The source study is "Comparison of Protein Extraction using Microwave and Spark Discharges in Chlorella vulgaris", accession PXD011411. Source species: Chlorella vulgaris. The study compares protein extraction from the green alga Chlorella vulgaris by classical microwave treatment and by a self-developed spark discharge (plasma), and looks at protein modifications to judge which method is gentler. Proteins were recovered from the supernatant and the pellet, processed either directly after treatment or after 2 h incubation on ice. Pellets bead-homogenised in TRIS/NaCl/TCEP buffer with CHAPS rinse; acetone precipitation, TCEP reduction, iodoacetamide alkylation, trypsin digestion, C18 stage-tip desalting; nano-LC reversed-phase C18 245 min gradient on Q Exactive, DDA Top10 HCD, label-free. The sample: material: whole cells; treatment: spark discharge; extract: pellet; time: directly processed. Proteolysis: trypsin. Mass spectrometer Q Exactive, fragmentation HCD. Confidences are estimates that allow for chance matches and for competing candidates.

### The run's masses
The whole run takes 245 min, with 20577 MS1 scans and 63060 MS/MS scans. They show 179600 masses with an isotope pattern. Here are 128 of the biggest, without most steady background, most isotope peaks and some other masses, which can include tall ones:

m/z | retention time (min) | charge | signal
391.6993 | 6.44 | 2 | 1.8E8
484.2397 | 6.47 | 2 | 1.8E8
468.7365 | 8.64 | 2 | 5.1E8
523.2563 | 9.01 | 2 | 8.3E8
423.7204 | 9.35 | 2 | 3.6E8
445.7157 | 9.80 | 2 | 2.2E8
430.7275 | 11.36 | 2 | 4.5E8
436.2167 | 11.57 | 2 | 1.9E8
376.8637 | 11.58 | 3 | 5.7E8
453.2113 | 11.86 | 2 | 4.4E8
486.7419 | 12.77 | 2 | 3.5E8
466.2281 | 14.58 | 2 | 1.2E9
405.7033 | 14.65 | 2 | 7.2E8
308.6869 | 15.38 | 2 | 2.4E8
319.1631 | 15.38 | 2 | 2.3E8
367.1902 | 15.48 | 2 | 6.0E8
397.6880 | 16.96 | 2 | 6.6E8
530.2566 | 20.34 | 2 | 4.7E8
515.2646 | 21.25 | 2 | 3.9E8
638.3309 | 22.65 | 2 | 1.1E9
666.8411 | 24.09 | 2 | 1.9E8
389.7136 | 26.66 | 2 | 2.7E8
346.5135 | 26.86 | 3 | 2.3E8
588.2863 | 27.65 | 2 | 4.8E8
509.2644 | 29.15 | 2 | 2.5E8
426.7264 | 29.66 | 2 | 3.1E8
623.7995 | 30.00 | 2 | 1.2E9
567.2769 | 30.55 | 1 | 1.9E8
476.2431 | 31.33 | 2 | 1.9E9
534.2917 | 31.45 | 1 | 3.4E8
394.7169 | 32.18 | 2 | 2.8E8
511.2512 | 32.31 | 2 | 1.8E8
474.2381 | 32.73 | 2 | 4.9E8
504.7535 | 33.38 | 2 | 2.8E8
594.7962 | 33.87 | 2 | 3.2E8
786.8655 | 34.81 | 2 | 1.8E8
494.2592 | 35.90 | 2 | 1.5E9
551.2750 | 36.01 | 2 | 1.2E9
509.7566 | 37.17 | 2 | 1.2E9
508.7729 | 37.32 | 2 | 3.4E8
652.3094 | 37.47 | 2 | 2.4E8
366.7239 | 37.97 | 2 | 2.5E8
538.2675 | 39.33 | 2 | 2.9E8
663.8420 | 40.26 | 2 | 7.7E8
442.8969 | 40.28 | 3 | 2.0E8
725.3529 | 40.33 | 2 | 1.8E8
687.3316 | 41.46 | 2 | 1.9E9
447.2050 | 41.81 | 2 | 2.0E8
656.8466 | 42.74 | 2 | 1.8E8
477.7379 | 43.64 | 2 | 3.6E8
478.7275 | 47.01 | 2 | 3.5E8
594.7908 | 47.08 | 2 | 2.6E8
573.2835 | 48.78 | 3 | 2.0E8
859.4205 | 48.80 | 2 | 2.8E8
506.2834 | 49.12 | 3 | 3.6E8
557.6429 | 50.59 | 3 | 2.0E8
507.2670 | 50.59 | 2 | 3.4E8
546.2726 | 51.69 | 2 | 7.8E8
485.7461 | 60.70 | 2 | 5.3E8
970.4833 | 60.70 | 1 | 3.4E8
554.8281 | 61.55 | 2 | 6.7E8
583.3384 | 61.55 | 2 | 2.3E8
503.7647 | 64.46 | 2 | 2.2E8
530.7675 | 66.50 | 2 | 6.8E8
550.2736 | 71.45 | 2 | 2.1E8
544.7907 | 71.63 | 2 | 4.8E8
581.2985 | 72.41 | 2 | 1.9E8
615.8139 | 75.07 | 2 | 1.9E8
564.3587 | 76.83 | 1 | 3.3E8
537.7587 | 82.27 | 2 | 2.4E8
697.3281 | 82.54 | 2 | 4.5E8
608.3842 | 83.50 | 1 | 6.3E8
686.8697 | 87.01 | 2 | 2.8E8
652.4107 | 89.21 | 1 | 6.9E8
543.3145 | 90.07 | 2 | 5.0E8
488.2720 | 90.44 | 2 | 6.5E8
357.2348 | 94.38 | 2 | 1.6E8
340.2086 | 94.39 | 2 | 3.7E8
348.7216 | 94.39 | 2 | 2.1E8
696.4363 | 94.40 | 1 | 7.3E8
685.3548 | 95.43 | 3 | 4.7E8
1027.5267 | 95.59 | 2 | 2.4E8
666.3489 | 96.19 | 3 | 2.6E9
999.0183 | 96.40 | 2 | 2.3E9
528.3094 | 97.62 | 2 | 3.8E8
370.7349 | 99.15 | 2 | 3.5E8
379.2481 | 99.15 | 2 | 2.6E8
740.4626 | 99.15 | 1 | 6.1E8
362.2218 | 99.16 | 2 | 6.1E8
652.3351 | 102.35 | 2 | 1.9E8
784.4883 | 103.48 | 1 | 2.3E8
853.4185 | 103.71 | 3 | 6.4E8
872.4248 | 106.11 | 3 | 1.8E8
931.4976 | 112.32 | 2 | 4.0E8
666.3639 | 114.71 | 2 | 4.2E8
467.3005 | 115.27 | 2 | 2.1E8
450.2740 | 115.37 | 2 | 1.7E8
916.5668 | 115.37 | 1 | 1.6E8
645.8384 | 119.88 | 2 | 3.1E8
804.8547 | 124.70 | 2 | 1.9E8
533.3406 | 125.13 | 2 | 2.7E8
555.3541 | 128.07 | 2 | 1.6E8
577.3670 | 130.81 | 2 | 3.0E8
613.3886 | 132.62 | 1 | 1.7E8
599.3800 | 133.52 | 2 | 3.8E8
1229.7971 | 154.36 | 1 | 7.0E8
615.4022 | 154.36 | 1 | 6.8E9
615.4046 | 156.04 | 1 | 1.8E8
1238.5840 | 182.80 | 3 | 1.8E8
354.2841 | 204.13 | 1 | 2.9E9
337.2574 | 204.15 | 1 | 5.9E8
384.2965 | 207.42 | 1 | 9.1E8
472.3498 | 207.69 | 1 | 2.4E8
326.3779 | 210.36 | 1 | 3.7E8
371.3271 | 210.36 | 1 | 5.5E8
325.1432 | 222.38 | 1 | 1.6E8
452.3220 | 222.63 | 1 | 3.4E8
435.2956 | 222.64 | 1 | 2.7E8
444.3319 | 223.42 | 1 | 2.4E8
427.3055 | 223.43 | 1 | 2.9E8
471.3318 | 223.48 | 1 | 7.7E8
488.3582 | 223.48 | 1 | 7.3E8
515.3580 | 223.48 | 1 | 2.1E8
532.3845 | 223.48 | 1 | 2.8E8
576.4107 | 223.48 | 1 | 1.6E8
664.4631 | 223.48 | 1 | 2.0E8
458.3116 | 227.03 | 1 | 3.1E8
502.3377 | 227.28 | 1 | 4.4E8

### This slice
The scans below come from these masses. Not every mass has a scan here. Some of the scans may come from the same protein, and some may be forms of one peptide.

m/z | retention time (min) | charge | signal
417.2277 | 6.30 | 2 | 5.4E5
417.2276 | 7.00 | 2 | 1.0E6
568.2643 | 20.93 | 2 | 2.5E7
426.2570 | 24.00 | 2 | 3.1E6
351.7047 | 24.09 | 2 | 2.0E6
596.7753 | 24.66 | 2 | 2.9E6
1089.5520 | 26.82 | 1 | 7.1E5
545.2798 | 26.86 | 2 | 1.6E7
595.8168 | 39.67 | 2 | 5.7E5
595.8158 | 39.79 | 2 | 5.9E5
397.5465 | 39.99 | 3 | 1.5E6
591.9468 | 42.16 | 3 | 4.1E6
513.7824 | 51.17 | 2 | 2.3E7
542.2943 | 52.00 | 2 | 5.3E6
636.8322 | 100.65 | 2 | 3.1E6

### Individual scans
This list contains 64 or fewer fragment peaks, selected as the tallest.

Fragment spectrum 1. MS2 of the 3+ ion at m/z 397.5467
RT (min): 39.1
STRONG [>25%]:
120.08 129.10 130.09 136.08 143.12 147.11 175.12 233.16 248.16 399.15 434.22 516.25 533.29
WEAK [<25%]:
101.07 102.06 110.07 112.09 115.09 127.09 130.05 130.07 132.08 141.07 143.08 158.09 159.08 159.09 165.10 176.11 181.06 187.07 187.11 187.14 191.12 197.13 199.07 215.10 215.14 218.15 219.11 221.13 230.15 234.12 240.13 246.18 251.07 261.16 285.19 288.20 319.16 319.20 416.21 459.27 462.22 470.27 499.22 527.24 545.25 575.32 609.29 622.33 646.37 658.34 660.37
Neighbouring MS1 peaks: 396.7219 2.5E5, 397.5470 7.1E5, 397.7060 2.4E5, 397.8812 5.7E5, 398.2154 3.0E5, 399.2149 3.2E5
Best candidate: KEASELVDATK (0.99)
Peak assignments: {"102.06": "imm(E)", "129.10": "y1-18", "130.09": "y1-17", "147.11": "y1", "230.15": "a2", "240.13": "b2-18", "248.16": "y2", "319.20": "y3", "416.21": "b4", "434.22": "y4", "527.24": "b5-18", "533.29": "y5", "545.25": "b5", "658.34": "b6"}

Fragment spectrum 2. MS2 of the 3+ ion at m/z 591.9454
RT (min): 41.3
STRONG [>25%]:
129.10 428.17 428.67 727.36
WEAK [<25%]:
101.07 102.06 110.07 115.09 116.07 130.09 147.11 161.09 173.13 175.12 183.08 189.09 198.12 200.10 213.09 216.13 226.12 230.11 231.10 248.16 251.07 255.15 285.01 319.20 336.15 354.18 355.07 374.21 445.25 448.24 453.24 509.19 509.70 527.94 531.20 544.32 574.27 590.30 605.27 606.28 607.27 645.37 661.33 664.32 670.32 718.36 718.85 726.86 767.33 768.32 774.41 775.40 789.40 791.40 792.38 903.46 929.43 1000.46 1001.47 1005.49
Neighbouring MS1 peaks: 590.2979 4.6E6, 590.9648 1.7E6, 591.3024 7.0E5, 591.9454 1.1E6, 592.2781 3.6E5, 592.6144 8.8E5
Best candidate: VM[Oxidation]HM[Oxidation]PAATEETVAQAR (0.90)
Peak assignments: {"101.07": "imm(Q)", "102.06": "imm(E)", "110.07": "imm(H)", "175.12": "y1", "374.21": "y3", "445.25": "y4", "531.20": "b4", "544.32": "y5", "645.37": "y6", "774.41": "y7", "903.46": "y8"}

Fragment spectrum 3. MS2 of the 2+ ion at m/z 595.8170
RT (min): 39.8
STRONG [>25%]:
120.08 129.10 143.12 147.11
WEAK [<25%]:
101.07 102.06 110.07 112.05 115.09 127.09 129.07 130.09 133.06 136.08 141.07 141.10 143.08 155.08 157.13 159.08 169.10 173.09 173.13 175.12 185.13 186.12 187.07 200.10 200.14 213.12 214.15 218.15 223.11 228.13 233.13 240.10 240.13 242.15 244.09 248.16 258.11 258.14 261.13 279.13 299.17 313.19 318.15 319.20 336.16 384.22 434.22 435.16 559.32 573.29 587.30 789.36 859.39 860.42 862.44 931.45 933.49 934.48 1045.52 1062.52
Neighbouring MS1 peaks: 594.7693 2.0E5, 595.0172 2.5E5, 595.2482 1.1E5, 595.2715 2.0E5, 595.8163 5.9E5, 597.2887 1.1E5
The same neutral mass as scan 1, in a different charge state. Recurring here: that scan's y1, y2, y3 and y4.
Best candidate: KEASELVDATK (0.99)
Peak assignments: {"102.06": "imm(E)", "129.10": "y1-18", "130.09": "y1-17", "147.11": "y1", "240.13": "b2-18", "248.16": "y2", "258.14": "b2", "319.20": "y3", "434.22": "y4", "587.30": "p-17^2", "862.44": "y8", "933.49": "y9", "1045.52": "y10-17", "1062.52": "y10"}

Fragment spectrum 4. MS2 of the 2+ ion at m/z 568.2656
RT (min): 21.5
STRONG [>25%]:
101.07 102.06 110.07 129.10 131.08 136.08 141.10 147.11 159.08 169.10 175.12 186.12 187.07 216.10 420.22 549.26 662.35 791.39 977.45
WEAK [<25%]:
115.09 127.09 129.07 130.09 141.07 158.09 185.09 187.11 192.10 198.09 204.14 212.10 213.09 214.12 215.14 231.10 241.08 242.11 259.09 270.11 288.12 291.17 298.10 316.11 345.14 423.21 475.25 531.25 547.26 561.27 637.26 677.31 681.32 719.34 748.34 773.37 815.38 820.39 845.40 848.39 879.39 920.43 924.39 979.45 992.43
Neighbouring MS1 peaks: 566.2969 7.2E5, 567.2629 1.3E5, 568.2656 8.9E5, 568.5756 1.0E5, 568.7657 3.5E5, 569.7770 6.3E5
Best candidate: SAGEEIEGTSR (0.99)
Peak assignments: {"101.07": "int. AG-28", "102.06": "imm(E)", "129.07": "int. AG", "131.08": "a2", "141.07": "b2-18", "158.09": "y1-17", "159.08": "b2", "175.12": "y1", "187.07": "int. GE", "198.09": "b3-18", "216.10": "b3", "231.10": "int. EE-28", "241.08": "int. EE-18", "259.09": "int. EE", "270.11": "int. EGT-18", "288.12": "int. EGT", "298.10": "int. GEE-18", "316.11": "int. GEE", "345.14": "b4", "420.22": "y4", "531.25": "y5-18", "549.26": "y5", "662.35": "y6", "773.37": "y7-18", "791.39": "y7", "920.43": "y8", "977.45": "y9"}

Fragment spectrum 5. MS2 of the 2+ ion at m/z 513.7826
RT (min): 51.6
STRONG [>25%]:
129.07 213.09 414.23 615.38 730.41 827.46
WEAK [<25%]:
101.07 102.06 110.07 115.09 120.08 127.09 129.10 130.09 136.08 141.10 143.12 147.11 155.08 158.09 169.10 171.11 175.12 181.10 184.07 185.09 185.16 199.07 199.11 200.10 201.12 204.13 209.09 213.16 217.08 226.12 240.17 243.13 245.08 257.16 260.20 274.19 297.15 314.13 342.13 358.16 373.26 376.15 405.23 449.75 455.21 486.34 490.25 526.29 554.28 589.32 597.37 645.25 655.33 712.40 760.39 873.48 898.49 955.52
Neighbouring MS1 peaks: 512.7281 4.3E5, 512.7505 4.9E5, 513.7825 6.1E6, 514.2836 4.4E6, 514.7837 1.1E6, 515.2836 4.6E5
Best candidate: AGAPDELVVR (0.99)
Peak assignments: {"101.07": "a2", "102.06": "imm(E)", "129.07": "b2", "141.10": "int. AP-28", "158.09": "y1-17", "169.10": "int. AP", "175.12": "y1", "185.09": "int. PD-28", "185.16": "int. LV-28", "200.10": "b3", "213.09": "int. PD", "213.16": "int. LV", "217.08": "int. DE-28", "226.12": "int. GAP", "243.13": "int. EL", "245.08": "int. DE", "257.16": "y2-17", "274.19": "y2", "297.15": "b4", "342.13": "int. PDE", "358.16": "int. DEL", "373.26": "y3", "405.23": "y7-18^2", "414.23": "y7^2", "449.75": "y8^2", "455.21": "int. PDEL", "486.34": "y4", "554.28": "int. PDELV", "597.37": "y5-18", "615.38": "y5", "712.40": "y6-18", "730.41": "y6", "827.46": "y7", "898.49": "y8", "955.52": "y9"}

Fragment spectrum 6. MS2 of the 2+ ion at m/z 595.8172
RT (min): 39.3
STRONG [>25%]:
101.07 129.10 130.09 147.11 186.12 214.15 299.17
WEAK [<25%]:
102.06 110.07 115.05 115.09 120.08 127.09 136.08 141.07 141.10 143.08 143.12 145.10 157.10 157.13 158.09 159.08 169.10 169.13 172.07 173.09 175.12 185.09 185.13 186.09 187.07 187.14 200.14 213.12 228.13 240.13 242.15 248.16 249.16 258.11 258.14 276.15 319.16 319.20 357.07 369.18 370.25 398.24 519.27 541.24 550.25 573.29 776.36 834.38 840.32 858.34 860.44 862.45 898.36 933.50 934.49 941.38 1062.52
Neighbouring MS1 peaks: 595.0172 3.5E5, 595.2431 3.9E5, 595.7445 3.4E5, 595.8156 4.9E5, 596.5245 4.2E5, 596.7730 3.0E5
The same precursor as scan 3. Shared peaks include scan 3's b2, y1, y2, y3, y8 and y10.
Best candidate: KEASELVDATK (0.99)
Peak assignments: {"102.06": "imm(E)", "129.10": "y1-18", "130.09": "y1-17", "147.11": "y1", "240.13": "b2-18", "248.16": "y2", "258.14": "b2", "319.20": "y3", "862.45": "y8", "1062.52": "y10"}

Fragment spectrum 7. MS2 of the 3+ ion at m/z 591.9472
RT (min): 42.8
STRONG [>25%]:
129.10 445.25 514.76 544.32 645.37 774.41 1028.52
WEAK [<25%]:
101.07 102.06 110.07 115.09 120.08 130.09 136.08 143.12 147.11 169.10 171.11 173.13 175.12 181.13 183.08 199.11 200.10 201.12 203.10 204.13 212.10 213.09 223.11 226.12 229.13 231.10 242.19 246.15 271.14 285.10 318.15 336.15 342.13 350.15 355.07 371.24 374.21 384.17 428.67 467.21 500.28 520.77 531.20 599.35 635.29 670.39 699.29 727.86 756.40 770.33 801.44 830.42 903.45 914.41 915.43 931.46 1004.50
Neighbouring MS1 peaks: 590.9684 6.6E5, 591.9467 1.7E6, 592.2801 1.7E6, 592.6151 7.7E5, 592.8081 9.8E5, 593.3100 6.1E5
Same precursor as scan 2, but 2 min later. Recurring here: that scan's b4, y1, y3, y4, y5, y6, y7 and y8.
Best candidate: VM[Oxidation]HM[Oxidation]PAATEETVAQAR (0.98)
Peak assignments: {"101.07": "imm(Q)", "102.06": "imm(E)", "110.07": "imm(H)", "175.12": "y1", "229.13": "y2-17", "246.15": "y2", "271.14": "int. AQA", "350.15": "b6^2", "374.21": "y3", "384.17": "b3", "445.25": "y4", "467.21": "b4-64", "531.20": "b4", "544.32": "y5", "635.29": "b6-64", "645.37": "y6", "699.29": "b6", "756.40": "y7-18", "770.33": "b7", "774.41": "y7", "903.45": "y8", "1004.50": "y9"}

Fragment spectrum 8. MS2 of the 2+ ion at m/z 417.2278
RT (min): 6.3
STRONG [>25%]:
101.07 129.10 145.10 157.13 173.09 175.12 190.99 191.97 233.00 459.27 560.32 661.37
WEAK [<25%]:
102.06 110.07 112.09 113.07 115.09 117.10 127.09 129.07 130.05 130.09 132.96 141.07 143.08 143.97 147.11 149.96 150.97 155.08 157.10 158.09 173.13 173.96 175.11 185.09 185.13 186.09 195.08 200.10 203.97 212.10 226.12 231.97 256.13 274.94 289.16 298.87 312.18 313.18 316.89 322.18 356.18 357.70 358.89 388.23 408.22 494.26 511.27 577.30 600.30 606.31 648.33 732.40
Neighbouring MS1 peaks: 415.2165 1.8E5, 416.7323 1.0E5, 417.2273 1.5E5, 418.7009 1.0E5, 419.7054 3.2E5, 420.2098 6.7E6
Best candidate: TATTAVNR (0.99)
Peak assignments: {"112.09": "imm(R-17)", "145.10": "a2", "155.08": "b2-18", "158.09": "y1-17", "173.09": "b2", "175.12": "y1", "256.13": "b3-18", "289.16": "y2", "322.18": "y6-18^2", "357.70": "y7-18^2", "388.23": "y3", "408.22": "p-18^2", "459.27": "y4", "560.32": "y5", "661.37": "y6", "732.40": "y7"}

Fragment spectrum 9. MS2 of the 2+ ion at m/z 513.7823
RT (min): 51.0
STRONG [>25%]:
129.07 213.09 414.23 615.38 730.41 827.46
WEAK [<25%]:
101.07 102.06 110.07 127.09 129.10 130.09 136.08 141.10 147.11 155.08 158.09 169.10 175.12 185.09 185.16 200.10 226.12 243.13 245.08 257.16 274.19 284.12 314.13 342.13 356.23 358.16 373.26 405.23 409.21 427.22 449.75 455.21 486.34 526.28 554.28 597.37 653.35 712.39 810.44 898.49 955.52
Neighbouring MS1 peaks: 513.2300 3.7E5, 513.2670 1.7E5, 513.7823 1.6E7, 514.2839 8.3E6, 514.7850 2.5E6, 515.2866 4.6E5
The same precursor as scan 5. The peaks in common include that scan's y4, y5, y6, y7, y7^2, y8, y8^2 and y9.
Best candidate: AGAPDELVVR (0.99)
Peak assignments: {"101.07": "a2", "102.06": "imm(E)", "129.07": "b2", "141.10": "int. AP-28", "158.09": "y1-17", "169.10": "int. AP", "175.12": "y1", "185.09": "int. PD-28", "200.10": "b3", "213.09": "int. PD", "226.12": "int. GAP", "243.13": "int. EL", "245.08": "int. DE", "257.16": "y2-17", "274.19": "y2", "284.12": "int. APD", "342.13": "int. PDE", "356.23": "y3-17", "358.16": "int. DEL", "373.26": "y3", "405.23": "y7-18^2", "414.23": "y7^2", "449.75": "y8^2", "455.21": "int. PDEL", "486.34": "y4", "554.28": "int. PDELV", "597.37": "y5-18", "615.38": "y5", "653.35": "int. PDELVV", "712.39": "y6-18", "730.41": "y6", "810.44": "y7-17", "827.46": "y7", "898.49": "y8", "955.52": "y9"}

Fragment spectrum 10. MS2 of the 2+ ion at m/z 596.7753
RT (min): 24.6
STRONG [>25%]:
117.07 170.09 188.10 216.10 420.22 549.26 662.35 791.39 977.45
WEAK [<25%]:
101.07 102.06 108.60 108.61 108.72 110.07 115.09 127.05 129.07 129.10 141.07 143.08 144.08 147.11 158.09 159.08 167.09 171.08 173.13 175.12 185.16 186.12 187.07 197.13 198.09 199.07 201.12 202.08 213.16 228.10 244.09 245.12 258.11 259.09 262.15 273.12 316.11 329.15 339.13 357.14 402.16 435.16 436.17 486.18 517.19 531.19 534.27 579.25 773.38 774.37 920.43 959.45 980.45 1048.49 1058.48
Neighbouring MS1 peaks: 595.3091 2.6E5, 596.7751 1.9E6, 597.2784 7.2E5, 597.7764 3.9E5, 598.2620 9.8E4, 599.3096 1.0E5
Relative to scan 4, the neutral mass is about 57.02 Da heavier. Recurring here: scan 4's y1, y4, y5, y6, y7, y8 and y9. Moved by the same mass: that scan's b2 to 216.10, b3 to 273.12, b4 to 402.16.
Best candidate: [Carbamidomethyl]-SAGEEIEGTSR (0.75)
Peak assignments: {"101.07": "int. AG-28", "102.06": "imm(E)", "117.07": "a1", "129.07": "int. AG", "141.07": "int. GT-18", "158.09": "y1-17", "159.08": "int. GT", "175.12": "y1", "187.07": "int. GE", "188.10": "a2", "198.09": "b2-18", "216.10": "b2", "245.12": "a3", "258.11": "int. AGE", "259.09": "int. EE", "262.15": "y2", "273.12": "b3", "316.11": "int. GEE", "402.16": "b4", "420.22": "y4", "549.26": "y5", "662.35": "y6", "773.38": "y7-18", "774.37": "y7-17", "791.39": "y7", "920.43": "y8", "959.45": "y9-18", "977.45": "y9", "1048.49": "y10"}

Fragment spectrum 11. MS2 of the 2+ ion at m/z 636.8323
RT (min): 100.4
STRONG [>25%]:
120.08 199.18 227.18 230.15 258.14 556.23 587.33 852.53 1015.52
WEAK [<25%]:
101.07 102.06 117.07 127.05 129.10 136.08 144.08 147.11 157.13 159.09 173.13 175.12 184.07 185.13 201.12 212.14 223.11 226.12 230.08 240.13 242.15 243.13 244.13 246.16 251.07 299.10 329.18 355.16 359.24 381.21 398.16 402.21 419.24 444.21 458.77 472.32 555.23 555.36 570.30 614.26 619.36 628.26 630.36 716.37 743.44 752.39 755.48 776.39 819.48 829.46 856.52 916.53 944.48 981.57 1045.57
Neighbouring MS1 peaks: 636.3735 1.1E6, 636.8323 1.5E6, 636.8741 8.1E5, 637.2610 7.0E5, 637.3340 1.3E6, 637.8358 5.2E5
Best candidate: [Carbamidomethyl]-SIADLEPAPFR (0.70)
Peak assignments: {"102.06": "imm(E)", "117.07": "a1", "120.08": "imm(F)", "157.13": "int. IA-28", "175.12": "y1", "185.13": "int. IA", "230.15": "a2", "240.13": "b2-18", "243.13": "int. LE", "258.14": "b2", "329.18": "b3", "402.21": "y3-17", "419.24": "y3", "444.21": "b4", "570.30": "y5-17", "587.33": "y5", "716.37": "y6", "829.46": "y7", "944.48": "y8", "1015.52": "y9"}

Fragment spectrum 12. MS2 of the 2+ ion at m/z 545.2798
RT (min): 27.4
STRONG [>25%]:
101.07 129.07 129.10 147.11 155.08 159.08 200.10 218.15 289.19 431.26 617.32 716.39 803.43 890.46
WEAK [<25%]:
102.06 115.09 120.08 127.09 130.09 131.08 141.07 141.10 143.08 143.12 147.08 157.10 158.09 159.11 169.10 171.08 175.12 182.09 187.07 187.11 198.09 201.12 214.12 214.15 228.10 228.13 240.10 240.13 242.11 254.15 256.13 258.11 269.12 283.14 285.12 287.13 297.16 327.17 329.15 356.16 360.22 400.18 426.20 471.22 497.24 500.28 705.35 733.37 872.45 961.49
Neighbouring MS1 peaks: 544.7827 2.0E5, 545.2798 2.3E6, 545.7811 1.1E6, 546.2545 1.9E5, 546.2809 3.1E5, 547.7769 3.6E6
Best candidate: GAASSVADAAAAK (0.99)
Peak assignments: {"101.07": "a2", "115.09": "int. AA-28", "129.07": "b2", "129.10": "y1-18", "130.09": "y1-17", "131.08": "int. AS-28", "141.07": "int. AS-18", "143.08": "int. AA", "147.11": "y1", "159.08": "int. AS", "159.11": "int. SV-28", "169.10": "int. SV-18", "182.09": "b3-18", "187.07": "int. AD", "187.11": "int. SV", "200.10": "b3", "201.12": "y2-17", "214.12": "int. AAA", "218.15": "y2", "258.11": "int. ADA", "269.12": "b4-18", "287.13": "b4", "289.19": "y3", "329.15": "int. ADAA", "356.16": "b5-18", "360.22": "y4", "431.26": "y5", "617.32": "y7", "716.39": "y8", "803.43": "y9", "872.45": "y10-18", "890.46": "y10", "961.49": "y11"}

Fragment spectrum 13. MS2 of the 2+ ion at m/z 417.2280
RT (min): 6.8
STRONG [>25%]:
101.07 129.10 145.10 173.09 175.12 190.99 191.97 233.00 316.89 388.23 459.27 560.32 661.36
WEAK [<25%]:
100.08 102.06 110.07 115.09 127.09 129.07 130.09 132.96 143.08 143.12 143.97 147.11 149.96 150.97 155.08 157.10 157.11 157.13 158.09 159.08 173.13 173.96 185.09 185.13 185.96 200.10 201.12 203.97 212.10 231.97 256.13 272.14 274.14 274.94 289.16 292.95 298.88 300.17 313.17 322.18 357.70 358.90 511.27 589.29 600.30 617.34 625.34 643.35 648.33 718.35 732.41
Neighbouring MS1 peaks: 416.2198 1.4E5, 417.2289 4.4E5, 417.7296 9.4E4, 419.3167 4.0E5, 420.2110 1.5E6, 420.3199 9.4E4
Same precursor as scan 8. Shared peaks include that scan's b2, y1, y2, y3, y4, y5, y6 and y7.
Best candidate: TATTAVNR (0.99)
Peak assignments: {"145.10": "a2", "155.08": "b2-18", "157.11": "y1-18", "158.09": "y1-17", "173.09": "b2", "175.12": "y1", "256.13": "b3-18", "272.14": "y2-17", "274.14": "b3", "289.16": "y2", "322.18": "y6-18^2", "357.70": "y7-18^2", "388.23": "y3", "459.27": "y4", "560.32": "y5", "643.35": "y6-18", "661.36": "y6", "732.41": "y7"}

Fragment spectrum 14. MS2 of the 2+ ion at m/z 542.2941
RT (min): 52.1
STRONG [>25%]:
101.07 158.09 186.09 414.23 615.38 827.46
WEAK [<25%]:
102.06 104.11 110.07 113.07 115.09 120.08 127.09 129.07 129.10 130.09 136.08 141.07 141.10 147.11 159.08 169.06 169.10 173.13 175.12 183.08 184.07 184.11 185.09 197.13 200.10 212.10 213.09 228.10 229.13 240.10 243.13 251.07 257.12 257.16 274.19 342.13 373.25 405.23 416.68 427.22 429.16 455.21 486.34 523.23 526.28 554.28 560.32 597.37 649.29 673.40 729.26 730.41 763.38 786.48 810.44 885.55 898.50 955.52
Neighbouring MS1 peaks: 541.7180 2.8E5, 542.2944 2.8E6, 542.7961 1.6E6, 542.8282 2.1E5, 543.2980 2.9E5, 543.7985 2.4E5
Compared with scan 5, this peptide measures about 57.02 Da heavier. Recurring here: scan 5's y3, y4, y5, y6, y7, y7^2, y8 and y9. Shifted by that mass: that scan's b2 to 186.09, b3 to 257.12.
Best candidate: [Carbamidomethyl]-AGAPDELVVR (0.85)
Peak assignments: {"101.07": "a1", "102.06": "imm(E)", "129.07": "b1", "141.10": "int. AP-28", "158.09": "a2", "169.10": "int. AP", "175.12": "y1", "185.09": "int. PD-28", "186.09": "b2", "213.09": "int. PD", "229.13": "a3", "243.13": "int. EL", "257.12": "b3", "257.16": "y2-17", "274.19": "y2", "342.13": "int. PDE", "373.25": "y3", "405.23": "y7-18^2", "414.23": "y7^2", "455.21": "int. PDEL", "486.34": "y4", "554.28": "int. PDELV", "597.37": "y5-18", "615.38": "y5", "730.41": "y6", "810.44": "y7-17", "827.46": "y7", "898.50": "y8", "955.52": "y9"}

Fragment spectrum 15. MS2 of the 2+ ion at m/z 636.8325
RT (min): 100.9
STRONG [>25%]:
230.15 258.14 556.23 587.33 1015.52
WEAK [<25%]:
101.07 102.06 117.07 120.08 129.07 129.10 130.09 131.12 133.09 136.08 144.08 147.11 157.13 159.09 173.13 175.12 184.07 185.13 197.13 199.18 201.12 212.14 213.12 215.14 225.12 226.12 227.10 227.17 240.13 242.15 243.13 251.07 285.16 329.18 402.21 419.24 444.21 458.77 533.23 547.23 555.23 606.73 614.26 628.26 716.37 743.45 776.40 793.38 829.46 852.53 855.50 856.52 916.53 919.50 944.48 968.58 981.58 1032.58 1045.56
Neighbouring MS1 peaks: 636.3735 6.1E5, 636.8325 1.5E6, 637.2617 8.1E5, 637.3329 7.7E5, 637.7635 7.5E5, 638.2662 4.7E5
Best candidate: [Carbamidomethyl]-SIADLEPAPFR (0.70)
Peak assignments: {"102.06": "imm(E)", "117.07": "a1", "120.08": "imm(F)", "157.13": "int. IA-28", "175.12": "y1", "185.13": "int. IA", "215.14": "int. LE-28", "225.12": "int. LE-18", "227.10": "int. EP", "230.15": "a2", "240.13": "b2-18", "243.13": "int. LE", "258.14": "b2", "329.18": "b3", "402.21": "y3-17", "419.24": "y3", "444.21": "b4", "587.33": "y5", "716.37": "y6", "829.46": "y7", "944.48": "y8", "1015.52": "y9"}

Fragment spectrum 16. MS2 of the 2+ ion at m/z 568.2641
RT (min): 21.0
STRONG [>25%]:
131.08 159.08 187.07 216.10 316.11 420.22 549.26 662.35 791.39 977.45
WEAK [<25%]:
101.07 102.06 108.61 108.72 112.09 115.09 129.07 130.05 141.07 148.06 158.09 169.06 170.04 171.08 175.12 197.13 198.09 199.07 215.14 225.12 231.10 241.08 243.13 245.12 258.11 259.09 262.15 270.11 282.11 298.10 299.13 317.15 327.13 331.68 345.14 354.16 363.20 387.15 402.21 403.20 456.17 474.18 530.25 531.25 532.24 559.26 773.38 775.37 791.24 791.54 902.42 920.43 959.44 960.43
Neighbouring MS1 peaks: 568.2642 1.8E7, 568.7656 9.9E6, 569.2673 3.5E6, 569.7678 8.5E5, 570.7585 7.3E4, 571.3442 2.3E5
The same precursor as scan 4. The peaks in common include scan 4's b4, y1, y4, y5, y6, y7, y8 and y9.
Best candidate: SAGEEIEGTSR (0.99)
Peak assignments: {"101.07": "int. AG-28", "102.06": "imm(E)", "112.09": "imm(R-17)", "129.07": "int. AG", "131.08": "a2", "141.07": "b2-18", "158.09": "y1-17", "159.08": "b2", "169.06": "int. GE-18", "175.12": "y1", "187.07": "int. GE", "198.09": "b3-18", "215.14": "int. EI-28", "216.10": "b3", "225.12": "int. EI-18", "231.10": "int. EE-28", "241.08": "int. EE-18", "243.13": "int. EI", "245.12": "y2-17", "258.11": "int. AGE", "259.09": "int. EE", "262.15": "y2", "298.10": "int. GEE-18", "316.11": "int. GEE", "317.15": "a4", "327.13": "b4-18", "331.68": "y6^2", "345.14": "b4", "363.20": "y3", "387.15": "int. AGEE", "402.21": "y4-18", "403.20": "y4-17", "420.22": "y4", "456.17": "b5-18", "474.18": "b5", "531.25": "y5-18", "532.24": "y5-17", "549.26": "y5", "559.26": "p-18^2", "662.35": "y6", "773.38": "y7-18", "791.39": "y7", "902.42": "y8-18", "920.43": "y8", "959.44": "y9-18", "960.43": "y9-17", "977.45": "y9"}

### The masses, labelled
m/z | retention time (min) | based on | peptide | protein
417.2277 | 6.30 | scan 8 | TATTAVNR | Uncharacterized protein (A0A9D4YSZ8)
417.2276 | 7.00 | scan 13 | TATTAVNR | Uncharacterized protein (A0A9D4YSZ8)
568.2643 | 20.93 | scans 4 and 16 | SAGEEIEGTSR | Uncharacterized protein (A0A9D4YSZ8)
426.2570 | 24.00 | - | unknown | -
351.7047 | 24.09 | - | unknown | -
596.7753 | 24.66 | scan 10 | [Carbamidomethyl]-SAGEEIEGTSR (uncertain) | Uncharacterized protein (A0A9D4YSZ8), if the peptide is right
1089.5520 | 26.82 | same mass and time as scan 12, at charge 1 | GAASSVADAAAAK | Uncharacterized protein (A0A9D4YSZ8)
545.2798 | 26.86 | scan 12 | GAASSVADAAAAK | Uncharacterized protein (A0A9D4YSZ8)
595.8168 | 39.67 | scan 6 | KEASELVDATK | Uncharacterized protein (A0A9D4YSZ8)
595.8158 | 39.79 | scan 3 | KEASELVDATK | Uncharacterized protein (A0A9D4YSZ8)
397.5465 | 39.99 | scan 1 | KEASELVDATK | Uncharacterized protein (A0A9D4YSZ8)
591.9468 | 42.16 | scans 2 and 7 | VM[Oxidation]HM[Oxidation]PAATEETVAQAR | Uncharacterized protein (A0A9D4YSZ8)
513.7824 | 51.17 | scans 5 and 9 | AGAPDELVVR | Uncharacterized protein (A0A9D4YSZ8)
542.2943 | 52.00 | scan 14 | [Carbamidomethyl]-AGAPDELVVR | Uncharacterized protein (A0A9D4YSZ8)
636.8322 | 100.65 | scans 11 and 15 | [Carbamidomethyl]-SIADLEPAPFR (uncertain) | Uncharacterized protein (A0A9D4YSZ8), if the peptide is right

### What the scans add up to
- Scans 1, 2, 3, 4, 5, 6, 7, 8, 9, 12, 13, 14 and 16: 6 peptides of Uncharacterized protein (D9Q98_008180, A0A9D4YSZ8). These scans cover residues 349-356, 370-380, 394-403, 433-448, 457-467 and 482-494 of its 764 residues. Scans 10, 11 and 15 may belong here too.